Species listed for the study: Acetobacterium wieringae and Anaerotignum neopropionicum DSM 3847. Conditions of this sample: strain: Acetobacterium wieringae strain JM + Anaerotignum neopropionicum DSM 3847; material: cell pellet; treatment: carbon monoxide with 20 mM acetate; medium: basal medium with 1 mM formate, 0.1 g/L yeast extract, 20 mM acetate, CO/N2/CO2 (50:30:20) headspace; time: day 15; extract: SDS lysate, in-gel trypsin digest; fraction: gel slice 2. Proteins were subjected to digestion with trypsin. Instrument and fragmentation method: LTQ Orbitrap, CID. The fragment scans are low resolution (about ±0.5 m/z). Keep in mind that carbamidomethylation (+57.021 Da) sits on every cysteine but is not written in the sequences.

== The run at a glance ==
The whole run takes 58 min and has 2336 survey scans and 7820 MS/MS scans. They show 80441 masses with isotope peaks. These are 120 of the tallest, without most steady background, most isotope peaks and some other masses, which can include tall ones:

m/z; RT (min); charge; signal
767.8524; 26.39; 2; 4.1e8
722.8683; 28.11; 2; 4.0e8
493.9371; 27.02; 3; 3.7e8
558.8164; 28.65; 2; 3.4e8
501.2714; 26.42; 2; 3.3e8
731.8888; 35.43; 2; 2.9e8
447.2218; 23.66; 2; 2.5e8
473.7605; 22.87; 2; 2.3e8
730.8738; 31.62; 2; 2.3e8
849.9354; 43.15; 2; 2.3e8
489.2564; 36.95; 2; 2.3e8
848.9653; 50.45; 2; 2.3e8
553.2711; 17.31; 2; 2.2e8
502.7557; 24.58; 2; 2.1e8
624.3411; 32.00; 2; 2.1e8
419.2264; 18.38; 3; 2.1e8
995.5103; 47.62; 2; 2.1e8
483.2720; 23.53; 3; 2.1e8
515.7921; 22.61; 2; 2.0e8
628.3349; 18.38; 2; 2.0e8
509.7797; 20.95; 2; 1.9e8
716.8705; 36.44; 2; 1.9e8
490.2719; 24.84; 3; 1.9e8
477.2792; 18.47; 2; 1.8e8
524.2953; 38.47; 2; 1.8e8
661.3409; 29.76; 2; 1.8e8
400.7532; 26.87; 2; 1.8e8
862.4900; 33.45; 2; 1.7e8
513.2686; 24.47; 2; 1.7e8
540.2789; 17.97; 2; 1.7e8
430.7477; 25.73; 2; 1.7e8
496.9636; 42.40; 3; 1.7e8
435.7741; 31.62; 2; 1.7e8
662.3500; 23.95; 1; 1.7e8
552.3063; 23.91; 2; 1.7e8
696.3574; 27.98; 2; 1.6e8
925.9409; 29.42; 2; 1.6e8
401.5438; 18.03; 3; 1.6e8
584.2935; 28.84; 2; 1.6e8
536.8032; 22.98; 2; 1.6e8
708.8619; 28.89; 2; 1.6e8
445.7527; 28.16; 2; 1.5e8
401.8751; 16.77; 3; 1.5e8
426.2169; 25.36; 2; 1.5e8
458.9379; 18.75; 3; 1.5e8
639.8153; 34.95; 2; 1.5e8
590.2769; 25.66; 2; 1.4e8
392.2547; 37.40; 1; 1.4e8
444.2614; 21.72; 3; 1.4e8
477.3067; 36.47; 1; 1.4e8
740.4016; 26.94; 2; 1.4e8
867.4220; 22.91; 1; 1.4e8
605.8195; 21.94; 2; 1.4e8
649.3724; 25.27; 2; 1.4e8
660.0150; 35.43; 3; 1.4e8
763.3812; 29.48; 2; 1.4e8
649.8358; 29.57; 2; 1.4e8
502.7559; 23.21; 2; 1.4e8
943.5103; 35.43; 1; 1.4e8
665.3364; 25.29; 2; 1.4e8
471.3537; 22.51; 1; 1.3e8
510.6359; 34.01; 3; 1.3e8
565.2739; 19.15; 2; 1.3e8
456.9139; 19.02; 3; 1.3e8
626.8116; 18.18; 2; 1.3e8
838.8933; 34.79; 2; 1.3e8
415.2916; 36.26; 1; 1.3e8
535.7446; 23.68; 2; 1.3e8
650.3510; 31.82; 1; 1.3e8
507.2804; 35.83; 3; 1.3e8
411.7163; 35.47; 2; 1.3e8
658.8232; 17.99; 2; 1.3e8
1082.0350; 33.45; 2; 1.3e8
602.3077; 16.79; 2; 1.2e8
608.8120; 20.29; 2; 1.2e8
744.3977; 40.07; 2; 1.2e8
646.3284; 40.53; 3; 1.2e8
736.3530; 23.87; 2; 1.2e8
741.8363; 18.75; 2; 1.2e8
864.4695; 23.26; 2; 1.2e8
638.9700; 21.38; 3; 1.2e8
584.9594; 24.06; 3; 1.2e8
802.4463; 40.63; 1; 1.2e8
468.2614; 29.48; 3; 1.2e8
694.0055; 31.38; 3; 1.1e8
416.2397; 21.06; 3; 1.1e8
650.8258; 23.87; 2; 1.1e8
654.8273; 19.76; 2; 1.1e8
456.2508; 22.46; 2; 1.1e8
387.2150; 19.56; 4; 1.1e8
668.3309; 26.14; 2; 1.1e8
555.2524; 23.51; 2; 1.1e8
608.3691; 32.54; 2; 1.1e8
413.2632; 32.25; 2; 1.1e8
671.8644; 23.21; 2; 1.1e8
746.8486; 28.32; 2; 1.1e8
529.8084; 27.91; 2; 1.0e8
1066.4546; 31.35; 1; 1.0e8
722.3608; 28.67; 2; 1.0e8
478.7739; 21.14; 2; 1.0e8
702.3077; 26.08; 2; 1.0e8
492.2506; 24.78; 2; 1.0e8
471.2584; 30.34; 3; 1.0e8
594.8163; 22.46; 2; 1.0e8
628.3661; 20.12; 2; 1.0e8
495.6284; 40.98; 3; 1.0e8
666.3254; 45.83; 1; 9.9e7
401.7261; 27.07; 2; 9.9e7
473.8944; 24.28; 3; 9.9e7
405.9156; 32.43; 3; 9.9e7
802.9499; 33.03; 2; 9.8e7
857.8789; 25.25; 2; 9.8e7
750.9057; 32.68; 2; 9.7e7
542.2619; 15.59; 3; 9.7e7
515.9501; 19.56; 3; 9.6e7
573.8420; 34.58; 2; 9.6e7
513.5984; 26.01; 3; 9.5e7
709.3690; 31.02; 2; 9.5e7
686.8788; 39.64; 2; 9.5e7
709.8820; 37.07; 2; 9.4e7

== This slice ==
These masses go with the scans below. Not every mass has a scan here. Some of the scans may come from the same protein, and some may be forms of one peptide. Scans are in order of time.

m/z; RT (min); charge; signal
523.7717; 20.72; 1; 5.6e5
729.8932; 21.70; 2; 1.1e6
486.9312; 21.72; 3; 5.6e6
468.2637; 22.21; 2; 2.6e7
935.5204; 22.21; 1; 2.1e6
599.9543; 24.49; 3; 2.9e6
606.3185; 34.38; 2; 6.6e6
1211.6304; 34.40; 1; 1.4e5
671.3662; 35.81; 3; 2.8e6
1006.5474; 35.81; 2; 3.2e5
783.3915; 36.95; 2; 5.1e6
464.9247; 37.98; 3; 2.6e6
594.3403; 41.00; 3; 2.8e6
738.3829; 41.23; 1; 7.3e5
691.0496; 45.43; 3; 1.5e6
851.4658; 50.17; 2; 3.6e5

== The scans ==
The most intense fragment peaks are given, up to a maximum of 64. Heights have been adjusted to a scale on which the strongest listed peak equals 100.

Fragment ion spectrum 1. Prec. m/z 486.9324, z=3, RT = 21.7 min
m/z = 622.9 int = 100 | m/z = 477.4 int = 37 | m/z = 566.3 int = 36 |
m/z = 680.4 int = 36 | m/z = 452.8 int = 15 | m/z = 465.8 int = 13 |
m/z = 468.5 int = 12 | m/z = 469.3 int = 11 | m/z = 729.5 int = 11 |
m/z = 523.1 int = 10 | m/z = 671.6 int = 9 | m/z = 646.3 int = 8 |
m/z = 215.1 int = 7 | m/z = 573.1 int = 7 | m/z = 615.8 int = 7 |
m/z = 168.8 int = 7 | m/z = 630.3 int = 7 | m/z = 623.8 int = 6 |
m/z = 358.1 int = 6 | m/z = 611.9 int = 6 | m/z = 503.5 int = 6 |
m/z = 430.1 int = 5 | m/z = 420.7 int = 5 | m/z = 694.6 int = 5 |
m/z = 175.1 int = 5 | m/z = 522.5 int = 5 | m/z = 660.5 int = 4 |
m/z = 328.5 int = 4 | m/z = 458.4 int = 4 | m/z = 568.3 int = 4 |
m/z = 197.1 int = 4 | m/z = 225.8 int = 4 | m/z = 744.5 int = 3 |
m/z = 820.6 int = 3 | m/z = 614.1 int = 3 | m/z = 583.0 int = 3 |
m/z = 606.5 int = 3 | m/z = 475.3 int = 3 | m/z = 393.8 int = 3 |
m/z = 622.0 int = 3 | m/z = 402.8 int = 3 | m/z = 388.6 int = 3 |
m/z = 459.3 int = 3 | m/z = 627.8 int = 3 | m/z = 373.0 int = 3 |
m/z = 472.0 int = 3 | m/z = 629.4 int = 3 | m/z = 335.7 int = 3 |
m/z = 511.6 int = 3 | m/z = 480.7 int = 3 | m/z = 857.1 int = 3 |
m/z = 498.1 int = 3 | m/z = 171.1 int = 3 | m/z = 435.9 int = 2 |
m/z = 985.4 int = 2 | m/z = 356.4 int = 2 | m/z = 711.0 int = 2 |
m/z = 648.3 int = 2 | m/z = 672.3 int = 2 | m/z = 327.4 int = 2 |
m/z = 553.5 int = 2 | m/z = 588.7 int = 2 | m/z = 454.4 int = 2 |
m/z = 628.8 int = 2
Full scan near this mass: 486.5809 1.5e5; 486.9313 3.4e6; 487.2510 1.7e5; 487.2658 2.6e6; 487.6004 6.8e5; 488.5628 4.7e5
Candidates, best first:
1. VDLSNENVEALKK: confident
Source protein: Formate--tetrahydrofolate ligase (fhs, A0A136WDW2, Anaerotignum neopropionicum)
Peak labels: 465.8 (y8++); 523.1 (y9++); 566.3 (y10++); 622.9 (y11++); 680.4 (y12++); 215.1 (b2); 671.6 (y12-H2O++); 197.1 (b2-H2O)

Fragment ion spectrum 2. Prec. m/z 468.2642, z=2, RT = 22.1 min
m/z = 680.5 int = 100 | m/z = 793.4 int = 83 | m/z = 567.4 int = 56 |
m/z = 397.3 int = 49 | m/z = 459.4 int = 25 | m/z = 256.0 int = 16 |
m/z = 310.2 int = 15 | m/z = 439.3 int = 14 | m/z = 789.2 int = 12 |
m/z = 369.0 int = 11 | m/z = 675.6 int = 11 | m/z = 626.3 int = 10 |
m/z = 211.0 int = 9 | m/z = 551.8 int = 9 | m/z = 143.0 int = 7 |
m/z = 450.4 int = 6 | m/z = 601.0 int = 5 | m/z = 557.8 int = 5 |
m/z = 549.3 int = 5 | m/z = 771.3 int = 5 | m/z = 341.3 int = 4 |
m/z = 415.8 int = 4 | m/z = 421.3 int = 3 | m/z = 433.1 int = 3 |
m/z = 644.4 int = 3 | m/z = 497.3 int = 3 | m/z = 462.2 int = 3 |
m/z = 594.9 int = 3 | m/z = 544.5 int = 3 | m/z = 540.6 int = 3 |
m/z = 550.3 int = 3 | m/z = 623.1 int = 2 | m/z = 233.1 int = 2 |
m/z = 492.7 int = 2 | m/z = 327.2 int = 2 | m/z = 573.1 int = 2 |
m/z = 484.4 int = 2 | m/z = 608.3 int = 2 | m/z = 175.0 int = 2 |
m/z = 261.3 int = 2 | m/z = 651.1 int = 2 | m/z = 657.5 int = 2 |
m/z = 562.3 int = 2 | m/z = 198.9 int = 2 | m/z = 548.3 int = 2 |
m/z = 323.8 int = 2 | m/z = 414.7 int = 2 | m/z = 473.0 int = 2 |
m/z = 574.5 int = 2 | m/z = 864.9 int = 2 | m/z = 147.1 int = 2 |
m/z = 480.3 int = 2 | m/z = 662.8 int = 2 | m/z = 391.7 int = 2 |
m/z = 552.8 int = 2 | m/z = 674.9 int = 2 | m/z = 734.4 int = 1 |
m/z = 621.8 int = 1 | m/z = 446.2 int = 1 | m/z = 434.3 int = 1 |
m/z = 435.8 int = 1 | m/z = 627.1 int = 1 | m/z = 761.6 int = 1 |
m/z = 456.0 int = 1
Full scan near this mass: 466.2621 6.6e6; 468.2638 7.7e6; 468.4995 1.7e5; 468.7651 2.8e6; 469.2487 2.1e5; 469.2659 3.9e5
Candidates, best first:
1. AAILQEYK: confident
Source protein: Clostridial hydrophobic W (FXB42_06730, A0A5D0WQQ7, Acetobacterium wieringae)
Peak labels: 310.2 (y2); 439.3 (y3); 567.4 (y4); 680.5 (y5); 793.4 (y6); 397.3 (y6++); 143.0 (b2); 256.0 (b3); 369.0 (b4); 497.3 (b5); 626.3 (b6); 789.2 (b7); 549.3 (y4-H2O); 608.3 (b6-H2O); 771.3 (b7-H2O); 459.4 (precursor-H2O++); 627.1 (b6 iso1)

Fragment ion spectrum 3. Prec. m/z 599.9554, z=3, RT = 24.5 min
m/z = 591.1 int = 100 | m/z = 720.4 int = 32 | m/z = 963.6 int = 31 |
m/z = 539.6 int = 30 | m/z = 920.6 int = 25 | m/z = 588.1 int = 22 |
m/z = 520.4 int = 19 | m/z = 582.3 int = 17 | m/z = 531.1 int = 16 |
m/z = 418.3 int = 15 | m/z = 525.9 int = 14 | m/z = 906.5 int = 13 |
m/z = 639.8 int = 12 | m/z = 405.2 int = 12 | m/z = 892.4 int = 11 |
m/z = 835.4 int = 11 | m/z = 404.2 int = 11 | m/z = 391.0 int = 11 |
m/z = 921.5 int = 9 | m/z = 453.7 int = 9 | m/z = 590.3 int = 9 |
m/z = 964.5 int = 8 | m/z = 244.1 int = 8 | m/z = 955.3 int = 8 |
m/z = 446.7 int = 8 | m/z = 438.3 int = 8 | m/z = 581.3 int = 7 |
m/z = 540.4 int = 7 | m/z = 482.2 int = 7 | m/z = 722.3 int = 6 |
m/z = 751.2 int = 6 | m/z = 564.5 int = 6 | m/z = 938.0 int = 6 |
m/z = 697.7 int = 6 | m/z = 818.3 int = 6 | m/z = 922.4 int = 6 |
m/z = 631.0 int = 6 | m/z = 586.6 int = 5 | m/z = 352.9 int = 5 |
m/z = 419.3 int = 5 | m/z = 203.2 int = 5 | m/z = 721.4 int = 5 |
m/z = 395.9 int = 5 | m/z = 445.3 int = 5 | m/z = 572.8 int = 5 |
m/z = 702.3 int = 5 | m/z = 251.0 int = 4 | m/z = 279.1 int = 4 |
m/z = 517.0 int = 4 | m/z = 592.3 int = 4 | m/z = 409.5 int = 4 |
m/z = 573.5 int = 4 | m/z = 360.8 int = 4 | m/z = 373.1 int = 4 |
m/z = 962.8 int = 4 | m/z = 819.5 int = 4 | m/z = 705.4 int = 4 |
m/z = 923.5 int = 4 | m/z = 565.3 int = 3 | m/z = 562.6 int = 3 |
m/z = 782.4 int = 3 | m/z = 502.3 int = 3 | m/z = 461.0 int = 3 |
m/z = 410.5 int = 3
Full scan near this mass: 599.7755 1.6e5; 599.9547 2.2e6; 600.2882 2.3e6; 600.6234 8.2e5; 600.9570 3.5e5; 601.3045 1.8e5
Candidates, best first:
1. QTHIQNIGWEADTER: confident
Source protein: Clostridial hydrophobic W (FXB42_06730, A0A5D0WQQ7, Acetobacterium wieringae)
Peak labels: 405.2 (y3); 520.4 (y4); 591.1 (y5); 720.4 (y6); 906.5 (y7); 453.7 (y7++); 963.6 (y8); 722.3 (b6); 418.3 (b7++); 892.4 (b8); 639.8 (b11++); 502.3 (y4-H2O); 702.3 (y6-H2O); 590.3 (b5-H2O); 705.4 (b6-NH3); 835.4 (b7 or y14++); 592.3 (y5 iso1); 721.4 (y6 iso1); 964.5 (y8 iso1)

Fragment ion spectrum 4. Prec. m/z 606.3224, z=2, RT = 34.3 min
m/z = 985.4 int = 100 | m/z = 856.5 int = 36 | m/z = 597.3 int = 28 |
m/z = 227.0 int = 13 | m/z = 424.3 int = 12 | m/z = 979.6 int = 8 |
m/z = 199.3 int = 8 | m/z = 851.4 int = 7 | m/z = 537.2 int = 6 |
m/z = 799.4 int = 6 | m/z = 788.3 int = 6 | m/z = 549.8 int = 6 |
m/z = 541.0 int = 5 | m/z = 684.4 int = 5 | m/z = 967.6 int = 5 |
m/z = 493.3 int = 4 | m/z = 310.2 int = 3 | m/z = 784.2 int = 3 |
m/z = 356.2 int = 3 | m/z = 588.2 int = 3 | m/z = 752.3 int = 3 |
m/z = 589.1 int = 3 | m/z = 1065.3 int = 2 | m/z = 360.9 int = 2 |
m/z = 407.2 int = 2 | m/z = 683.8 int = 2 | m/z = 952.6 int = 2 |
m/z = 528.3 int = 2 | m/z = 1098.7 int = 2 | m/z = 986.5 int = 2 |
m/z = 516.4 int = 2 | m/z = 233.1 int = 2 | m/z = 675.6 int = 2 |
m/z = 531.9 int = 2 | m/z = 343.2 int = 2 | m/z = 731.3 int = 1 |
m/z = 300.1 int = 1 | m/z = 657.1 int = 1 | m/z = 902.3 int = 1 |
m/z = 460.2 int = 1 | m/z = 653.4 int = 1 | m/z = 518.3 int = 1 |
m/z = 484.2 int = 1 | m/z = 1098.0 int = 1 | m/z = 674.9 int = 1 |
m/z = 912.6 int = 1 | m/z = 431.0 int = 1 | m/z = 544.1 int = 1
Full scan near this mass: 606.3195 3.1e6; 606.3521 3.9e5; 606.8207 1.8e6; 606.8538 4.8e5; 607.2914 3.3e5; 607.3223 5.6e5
Candidates, best first:
1. LLEGDFINYK: confident
Source protein: Beta sliding clamp (dnaN, A0A5D0WSL0, Acetobacterium wieringae)
Peak labels: 310.2 (y2); 424.3 (y3); 537.2 (y4); 684.4 (y5); 799.4 (y6); 856.5 (y7); 985.4 (y8); 493.3 (y8++); 549.8 (y9++); 227.0 (b2); 356.2 (b3); 788.3 (b7); 1065.3 (b9); 407.2 (y3-NH3); 967.6 (y8-H2O); 199.3 (a2); 597.3 (precursor-H2O++); 986.5 (y8 iso1)

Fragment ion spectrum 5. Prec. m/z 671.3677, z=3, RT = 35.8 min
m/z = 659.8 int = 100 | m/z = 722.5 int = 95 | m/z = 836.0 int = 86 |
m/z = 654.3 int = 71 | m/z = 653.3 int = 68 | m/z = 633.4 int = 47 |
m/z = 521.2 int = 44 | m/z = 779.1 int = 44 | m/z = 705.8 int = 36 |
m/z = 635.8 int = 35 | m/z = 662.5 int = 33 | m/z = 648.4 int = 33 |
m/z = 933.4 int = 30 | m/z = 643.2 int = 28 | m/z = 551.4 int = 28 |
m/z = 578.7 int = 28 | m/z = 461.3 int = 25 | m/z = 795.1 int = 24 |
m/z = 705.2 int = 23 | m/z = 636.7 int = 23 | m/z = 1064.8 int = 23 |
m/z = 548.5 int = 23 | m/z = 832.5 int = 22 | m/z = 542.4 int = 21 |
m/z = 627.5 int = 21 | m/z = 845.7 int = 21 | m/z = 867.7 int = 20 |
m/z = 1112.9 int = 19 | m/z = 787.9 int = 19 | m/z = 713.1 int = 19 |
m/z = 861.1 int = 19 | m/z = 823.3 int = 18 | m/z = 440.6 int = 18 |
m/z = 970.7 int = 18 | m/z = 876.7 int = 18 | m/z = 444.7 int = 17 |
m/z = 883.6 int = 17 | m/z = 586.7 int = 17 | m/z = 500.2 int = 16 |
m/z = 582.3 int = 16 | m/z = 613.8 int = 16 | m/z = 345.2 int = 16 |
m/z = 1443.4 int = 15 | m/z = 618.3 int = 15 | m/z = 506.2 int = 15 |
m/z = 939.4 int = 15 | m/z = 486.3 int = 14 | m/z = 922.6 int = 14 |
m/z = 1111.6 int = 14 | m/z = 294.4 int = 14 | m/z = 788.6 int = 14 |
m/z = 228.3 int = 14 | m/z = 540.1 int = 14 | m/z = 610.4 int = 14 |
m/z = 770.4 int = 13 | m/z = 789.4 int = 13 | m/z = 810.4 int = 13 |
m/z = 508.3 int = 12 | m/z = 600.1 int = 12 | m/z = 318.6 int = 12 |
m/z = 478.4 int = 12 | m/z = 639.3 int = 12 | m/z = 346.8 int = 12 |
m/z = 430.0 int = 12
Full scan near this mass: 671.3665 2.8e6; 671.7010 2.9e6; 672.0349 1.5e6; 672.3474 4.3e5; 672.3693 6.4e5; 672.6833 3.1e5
Candidates, best first:
1. ELVNLSSAHVGSLGGIM[Oxidation]AIK: confident
Source protein: Molybdopterin molybdenumtransferase (FXB42_00240, A0A5D0WV39, Acetobacterium wieringae)
Peak labels: 478.4 (y4); 648.4 (y6); 705.8 (y7); 600.1 (y12++); 635.8 (y13++); 722.5 (y15++); 779.1 (y16++); 836.0 (y17++); 654.3 (b13++); 461.3 (y4-NH3); 551.4 (b5-H2O); 639.3 (b6-NH3); 832.5 (b17-H2O++)

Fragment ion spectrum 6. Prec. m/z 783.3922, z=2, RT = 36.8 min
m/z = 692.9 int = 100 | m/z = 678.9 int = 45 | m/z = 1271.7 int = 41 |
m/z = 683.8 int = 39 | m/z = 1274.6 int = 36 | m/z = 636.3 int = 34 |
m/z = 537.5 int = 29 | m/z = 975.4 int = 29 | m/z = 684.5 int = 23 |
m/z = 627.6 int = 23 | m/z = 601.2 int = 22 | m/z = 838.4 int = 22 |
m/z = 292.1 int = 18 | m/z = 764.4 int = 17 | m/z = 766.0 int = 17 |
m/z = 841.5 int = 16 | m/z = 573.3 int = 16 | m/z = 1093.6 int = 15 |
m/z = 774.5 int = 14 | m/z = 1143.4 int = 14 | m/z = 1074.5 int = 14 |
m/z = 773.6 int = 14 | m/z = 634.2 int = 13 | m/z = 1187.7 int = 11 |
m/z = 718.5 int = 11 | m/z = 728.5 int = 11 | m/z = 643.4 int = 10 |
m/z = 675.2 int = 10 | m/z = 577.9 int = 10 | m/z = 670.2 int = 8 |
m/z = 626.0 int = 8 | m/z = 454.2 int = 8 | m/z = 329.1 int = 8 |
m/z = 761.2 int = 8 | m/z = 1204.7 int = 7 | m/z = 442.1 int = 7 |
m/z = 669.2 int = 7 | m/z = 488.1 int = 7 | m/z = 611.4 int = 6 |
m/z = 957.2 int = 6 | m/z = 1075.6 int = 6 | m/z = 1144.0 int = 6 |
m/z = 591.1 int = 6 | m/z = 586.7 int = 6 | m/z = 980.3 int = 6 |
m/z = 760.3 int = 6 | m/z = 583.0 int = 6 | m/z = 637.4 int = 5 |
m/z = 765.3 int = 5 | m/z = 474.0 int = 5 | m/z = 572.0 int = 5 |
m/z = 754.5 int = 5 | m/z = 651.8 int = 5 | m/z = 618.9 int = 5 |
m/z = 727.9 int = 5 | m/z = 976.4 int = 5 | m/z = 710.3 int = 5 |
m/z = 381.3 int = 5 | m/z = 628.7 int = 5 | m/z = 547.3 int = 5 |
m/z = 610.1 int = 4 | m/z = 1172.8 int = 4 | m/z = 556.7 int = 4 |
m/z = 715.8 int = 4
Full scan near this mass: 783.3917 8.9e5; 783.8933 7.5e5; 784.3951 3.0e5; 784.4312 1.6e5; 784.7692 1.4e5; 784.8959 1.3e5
Candidates, best first:
1. YQSIVHPNGFQIY: confident
Source protein: Clostridial hydrophobic W (FXB42_06730, A0A5D0WQQ7, Acetobacterium wieringae)
Peak labels: 838.4 (y7); 975.4 (y8); 1074.5 (y9); 1187.7 (y10); 1274.6 (y11); 292.1 (b2); 591.1 (b5); 728.5 (b6); 1143.4 (b10); 1271.7 (b11); 636.3 (b11++); 573.3 (b5-H2O); 710.3 (b6-H2O); 692.9 (b12++ or y12-H2O++); 774.5 (precursor-H2O++); 976.4 (y8 iso1); 1075.6 (y9 iso1)

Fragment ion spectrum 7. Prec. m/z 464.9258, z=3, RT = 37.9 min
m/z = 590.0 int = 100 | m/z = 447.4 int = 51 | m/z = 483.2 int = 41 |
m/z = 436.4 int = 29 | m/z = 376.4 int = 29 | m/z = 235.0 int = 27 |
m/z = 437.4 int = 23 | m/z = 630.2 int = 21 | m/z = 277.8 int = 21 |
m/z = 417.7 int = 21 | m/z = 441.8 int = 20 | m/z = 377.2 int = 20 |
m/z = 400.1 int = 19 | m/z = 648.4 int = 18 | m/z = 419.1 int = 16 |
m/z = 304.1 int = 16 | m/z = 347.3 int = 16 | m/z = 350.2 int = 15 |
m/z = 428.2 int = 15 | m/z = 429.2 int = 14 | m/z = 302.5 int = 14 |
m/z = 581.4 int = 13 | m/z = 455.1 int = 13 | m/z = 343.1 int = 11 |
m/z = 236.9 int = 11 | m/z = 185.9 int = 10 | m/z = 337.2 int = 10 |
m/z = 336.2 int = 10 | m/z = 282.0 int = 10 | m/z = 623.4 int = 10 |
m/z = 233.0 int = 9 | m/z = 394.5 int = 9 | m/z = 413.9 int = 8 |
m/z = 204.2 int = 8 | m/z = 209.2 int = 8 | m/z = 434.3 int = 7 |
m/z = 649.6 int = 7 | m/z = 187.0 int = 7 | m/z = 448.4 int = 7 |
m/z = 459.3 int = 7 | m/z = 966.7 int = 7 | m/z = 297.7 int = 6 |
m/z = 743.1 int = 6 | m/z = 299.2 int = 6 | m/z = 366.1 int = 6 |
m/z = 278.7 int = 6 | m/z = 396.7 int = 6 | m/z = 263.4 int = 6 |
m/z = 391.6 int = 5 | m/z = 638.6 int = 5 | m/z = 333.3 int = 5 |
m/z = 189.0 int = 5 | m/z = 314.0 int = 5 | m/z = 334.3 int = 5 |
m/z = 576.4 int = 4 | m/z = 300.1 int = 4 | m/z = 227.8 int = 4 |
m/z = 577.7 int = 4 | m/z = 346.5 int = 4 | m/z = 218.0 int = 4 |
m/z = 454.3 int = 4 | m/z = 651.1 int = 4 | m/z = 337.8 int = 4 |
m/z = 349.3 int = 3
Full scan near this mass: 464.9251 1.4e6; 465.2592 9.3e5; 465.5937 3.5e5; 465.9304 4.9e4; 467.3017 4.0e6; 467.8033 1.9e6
Candidates, best first: none found

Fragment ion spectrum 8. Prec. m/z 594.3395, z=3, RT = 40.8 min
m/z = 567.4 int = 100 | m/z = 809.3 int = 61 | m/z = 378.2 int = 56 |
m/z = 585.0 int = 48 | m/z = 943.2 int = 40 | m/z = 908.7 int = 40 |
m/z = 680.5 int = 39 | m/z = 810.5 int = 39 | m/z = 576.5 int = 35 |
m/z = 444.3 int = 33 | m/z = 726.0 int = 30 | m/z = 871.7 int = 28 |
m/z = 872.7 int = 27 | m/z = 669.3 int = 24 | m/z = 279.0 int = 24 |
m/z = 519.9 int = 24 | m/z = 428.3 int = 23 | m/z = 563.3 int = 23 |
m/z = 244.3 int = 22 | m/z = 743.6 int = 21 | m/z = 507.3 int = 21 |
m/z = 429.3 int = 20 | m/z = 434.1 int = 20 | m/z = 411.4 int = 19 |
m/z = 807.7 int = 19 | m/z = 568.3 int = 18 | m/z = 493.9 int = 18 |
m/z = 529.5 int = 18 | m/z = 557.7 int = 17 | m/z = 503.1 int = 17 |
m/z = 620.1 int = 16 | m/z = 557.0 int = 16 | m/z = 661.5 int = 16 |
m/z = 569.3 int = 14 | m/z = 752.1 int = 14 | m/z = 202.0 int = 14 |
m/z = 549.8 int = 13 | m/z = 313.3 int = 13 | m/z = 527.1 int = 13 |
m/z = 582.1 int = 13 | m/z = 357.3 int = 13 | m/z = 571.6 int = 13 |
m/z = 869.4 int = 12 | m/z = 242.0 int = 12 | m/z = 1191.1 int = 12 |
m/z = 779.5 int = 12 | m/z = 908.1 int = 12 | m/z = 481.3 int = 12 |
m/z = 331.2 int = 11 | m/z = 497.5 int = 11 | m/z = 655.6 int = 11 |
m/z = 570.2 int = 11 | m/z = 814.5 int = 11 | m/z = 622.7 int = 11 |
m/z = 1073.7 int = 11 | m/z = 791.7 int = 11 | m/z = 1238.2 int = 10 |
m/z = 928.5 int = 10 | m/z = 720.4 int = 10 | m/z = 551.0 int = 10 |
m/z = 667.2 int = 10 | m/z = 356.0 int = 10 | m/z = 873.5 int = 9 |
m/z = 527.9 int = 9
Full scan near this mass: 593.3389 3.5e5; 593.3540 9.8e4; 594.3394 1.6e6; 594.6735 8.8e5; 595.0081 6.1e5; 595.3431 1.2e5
Candidates, best first:
1. IKNPVEEDLSVIIPSK: confident
Source protein: Beta sliding clamp (dnaN, A0A5D0WSL0, Acetobacterium wieringae)
Peak labels: 331.2 (y3); 444.3 (y4); 743.6 (y7); 557.0 (y15+++); 519.9 (b9++); 563.3 (b10++); 669.3 (b12++); 726.0 (b13++); 313.3 (y3-H2O)

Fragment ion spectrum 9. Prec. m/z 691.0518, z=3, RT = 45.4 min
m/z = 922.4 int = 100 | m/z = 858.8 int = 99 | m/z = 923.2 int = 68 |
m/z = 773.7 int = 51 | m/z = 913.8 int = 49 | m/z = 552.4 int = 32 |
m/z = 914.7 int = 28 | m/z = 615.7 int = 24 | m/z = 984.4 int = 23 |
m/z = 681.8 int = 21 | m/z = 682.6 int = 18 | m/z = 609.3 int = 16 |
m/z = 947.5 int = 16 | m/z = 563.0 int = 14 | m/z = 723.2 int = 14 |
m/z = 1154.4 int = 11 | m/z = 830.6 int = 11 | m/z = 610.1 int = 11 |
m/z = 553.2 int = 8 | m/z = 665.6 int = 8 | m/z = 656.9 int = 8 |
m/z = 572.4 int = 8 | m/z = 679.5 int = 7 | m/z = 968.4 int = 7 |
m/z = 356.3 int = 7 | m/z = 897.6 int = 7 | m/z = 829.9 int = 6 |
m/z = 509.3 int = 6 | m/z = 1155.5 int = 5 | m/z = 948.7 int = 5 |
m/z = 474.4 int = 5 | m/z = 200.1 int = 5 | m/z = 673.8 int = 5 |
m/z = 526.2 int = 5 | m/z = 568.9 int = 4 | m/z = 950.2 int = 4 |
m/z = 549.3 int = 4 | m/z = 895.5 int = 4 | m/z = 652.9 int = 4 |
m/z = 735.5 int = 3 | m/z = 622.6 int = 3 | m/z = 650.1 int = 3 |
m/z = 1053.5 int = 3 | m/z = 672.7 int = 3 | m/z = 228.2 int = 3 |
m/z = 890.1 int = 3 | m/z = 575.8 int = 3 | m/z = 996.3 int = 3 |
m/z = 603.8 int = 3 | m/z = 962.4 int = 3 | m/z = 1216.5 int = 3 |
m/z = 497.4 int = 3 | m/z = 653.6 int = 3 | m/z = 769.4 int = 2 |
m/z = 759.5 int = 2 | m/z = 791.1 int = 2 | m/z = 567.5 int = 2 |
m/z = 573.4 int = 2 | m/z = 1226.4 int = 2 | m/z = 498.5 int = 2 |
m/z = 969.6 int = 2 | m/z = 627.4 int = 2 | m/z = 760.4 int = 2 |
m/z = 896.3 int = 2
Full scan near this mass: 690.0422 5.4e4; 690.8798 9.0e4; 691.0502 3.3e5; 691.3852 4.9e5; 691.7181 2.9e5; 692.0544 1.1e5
Candidates, best first:
1. NIQGITDLIRPDISFVNR: confident
Source protein: Molybdopterin molybdenumtransferase (FXB42_00240, A0A5D0WV39, Acetobacterium wieringae)
Peak labels: 735.5 (y6); 947.5 (y8); 552.4 (y9++); 665.6 (y11++); 723.2 (y12++); 773.7 (y13++); 829.9 (y14++); 858.8 (y15++); 922.4 (y16++); 615.7 (y16+++); 228.2 (b2); 356.3 (b3); 526.2 (b5); 627.4 (b6); 968.4 (b9); 563.0 (b10++); 509.3 (b5-NH3); 609.3 (b6-H2O or y10++); 948.7 (y8 iso1); 969.6 (b9 iso1)

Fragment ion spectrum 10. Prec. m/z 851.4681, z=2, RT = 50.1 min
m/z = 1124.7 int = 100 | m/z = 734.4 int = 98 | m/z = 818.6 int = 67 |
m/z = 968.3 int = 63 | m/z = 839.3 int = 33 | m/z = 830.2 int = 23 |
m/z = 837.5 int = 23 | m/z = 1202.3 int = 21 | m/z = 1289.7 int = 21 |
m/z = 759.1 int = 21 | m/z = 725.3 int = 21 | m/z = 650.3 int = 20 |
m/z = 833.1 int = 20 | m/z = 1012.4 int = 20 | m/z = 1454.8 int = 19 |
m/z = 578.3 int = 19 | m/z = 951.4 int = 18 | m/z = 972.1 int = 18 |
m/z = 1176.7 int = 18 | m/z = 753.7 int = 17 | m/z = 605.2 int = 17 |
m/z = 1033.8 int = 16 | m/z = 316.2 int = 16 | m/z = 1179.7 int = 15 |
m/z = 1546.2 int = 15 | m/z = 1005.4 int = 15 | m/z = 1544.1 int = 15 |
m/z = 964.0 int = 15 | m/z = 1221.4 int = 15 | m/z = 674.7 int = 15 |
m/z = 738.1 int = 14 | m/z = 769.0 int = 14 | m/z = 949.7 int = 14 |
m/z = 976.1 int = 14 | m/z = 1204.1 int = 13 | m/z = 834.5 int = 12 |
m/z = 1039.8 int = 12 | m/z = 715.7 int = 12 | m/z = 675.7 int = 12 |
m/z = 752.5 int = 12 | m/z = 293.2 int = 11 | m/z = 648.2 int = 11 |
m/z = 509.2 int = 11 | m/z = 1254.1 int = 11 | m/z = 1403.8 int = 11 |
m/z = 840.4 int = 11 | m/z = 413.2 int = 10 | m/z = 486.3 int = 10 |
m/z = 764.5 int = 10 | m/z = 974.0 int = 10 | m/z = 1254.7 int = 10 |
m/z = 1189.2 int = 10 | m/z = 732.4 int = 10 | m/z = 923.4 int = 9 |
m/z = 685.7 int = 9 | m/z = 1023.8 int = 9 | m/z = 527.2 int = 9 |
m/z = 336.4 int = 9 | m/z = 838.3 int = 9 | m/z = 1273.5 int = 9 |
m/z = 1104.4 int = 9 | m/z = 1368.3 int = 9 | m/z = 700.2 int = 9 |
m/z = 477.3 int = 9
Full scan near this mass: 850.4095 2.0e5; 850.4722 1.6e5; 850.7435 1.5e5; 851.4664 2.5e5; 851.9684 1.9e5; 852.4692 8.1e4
Candidates, best first:
1. NIQGITDLIRPDISF: confident
Source protein: Molybdopterin molybdenumtransferase (FXB42_00240, A0A5D0WV39, Acetobacterium wieringae)
Peak labels: 578.3 (y5); 734.4 (y6); 1176.7 (y10); 1289.7 (y11); 738.1 (y13++); 413.2 (b4); 1124.7 (b10); 837.5 (b8-H2O); 725.3 (b7-NH3 or b13++)

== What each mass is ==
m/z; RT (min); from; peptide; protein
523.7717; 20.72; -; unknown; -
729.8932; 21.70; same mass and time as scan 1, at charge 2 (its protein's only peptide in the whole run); VDLSNENVEALKK; fhs (rests on one peptide)
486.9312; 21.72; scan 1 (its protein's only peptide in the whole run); VDLSNENVEALKK; fhs (rests on one peptide)
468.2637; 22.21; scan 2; AAILQEYK; Clostridial hydrophobic W (A0A5D0WQQ7)
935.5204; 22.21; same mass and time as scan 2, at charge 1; AAILQEYK; Clostridial hydrophobic W (A0A5D0WQQ7)
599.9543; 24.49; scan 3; QTHIQNIGWEADTER; Clostridial hydrophobic W (A0A5D0WQQ7)
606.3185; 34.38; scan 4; LLEGDFINYK; dnaN
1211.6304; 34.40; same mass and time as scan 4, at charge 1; LLEGDFINYK; dnaN
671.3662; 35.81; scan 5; ELVNLSSAHVGSLGGIM[Oxidation]AIK; Molybdopterin molybdenumtransferase (A0A5D0WV39)
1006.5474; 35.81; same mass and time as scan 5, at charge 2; ELVNLSSAHVGSLGGIM[Oxidation]AIK; Molybdopterin molybdenumtransferase (A0A5D0WV39)
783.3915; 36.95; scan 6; YQSIVHPNGFQIY; Clostridial hydrophobic W (A0A5D0WQQ7)
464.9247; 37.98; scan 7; unknown; -
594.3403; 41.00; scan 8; IKNPVEEDLSVIIPSK; dnaN
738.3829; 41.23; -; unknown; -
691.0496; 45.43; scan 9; NIQGITDLIRPDISFVNR; Molybdopterin molybdenumtransferase (A0A5D0WV39)
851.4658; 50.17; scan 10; NIQGITDLIRPDISF; Molybdopterin molybdenumtransferase (A0A5D0WV39)

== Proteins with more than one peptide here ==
- Scans 2, 3 and 6: 3 peptides of Clostridial hydrophobic W (FXB42_06730, A0A5D0WQQ7, Acetobacterium wieringae). These scans cover residues 30-44, 143-150 and 205-217 of its 321 residues.
- Scans 4 and 8: 2 peptides of Beta sliding clamp (dnaN, A0A5D0WSL0, Acetobacterium wieringae). These scans cover residues 183-198 and 236-245 of its 370 residues.
- Scans 5, 9 and 10: 3 peptides of Molybdopterin molybdenumtransferase (FXB42_00240, A0A5D0WV39, Acetobacterium wieringae). These scans cover residues 438-457 and 511-528 of its 646 residues.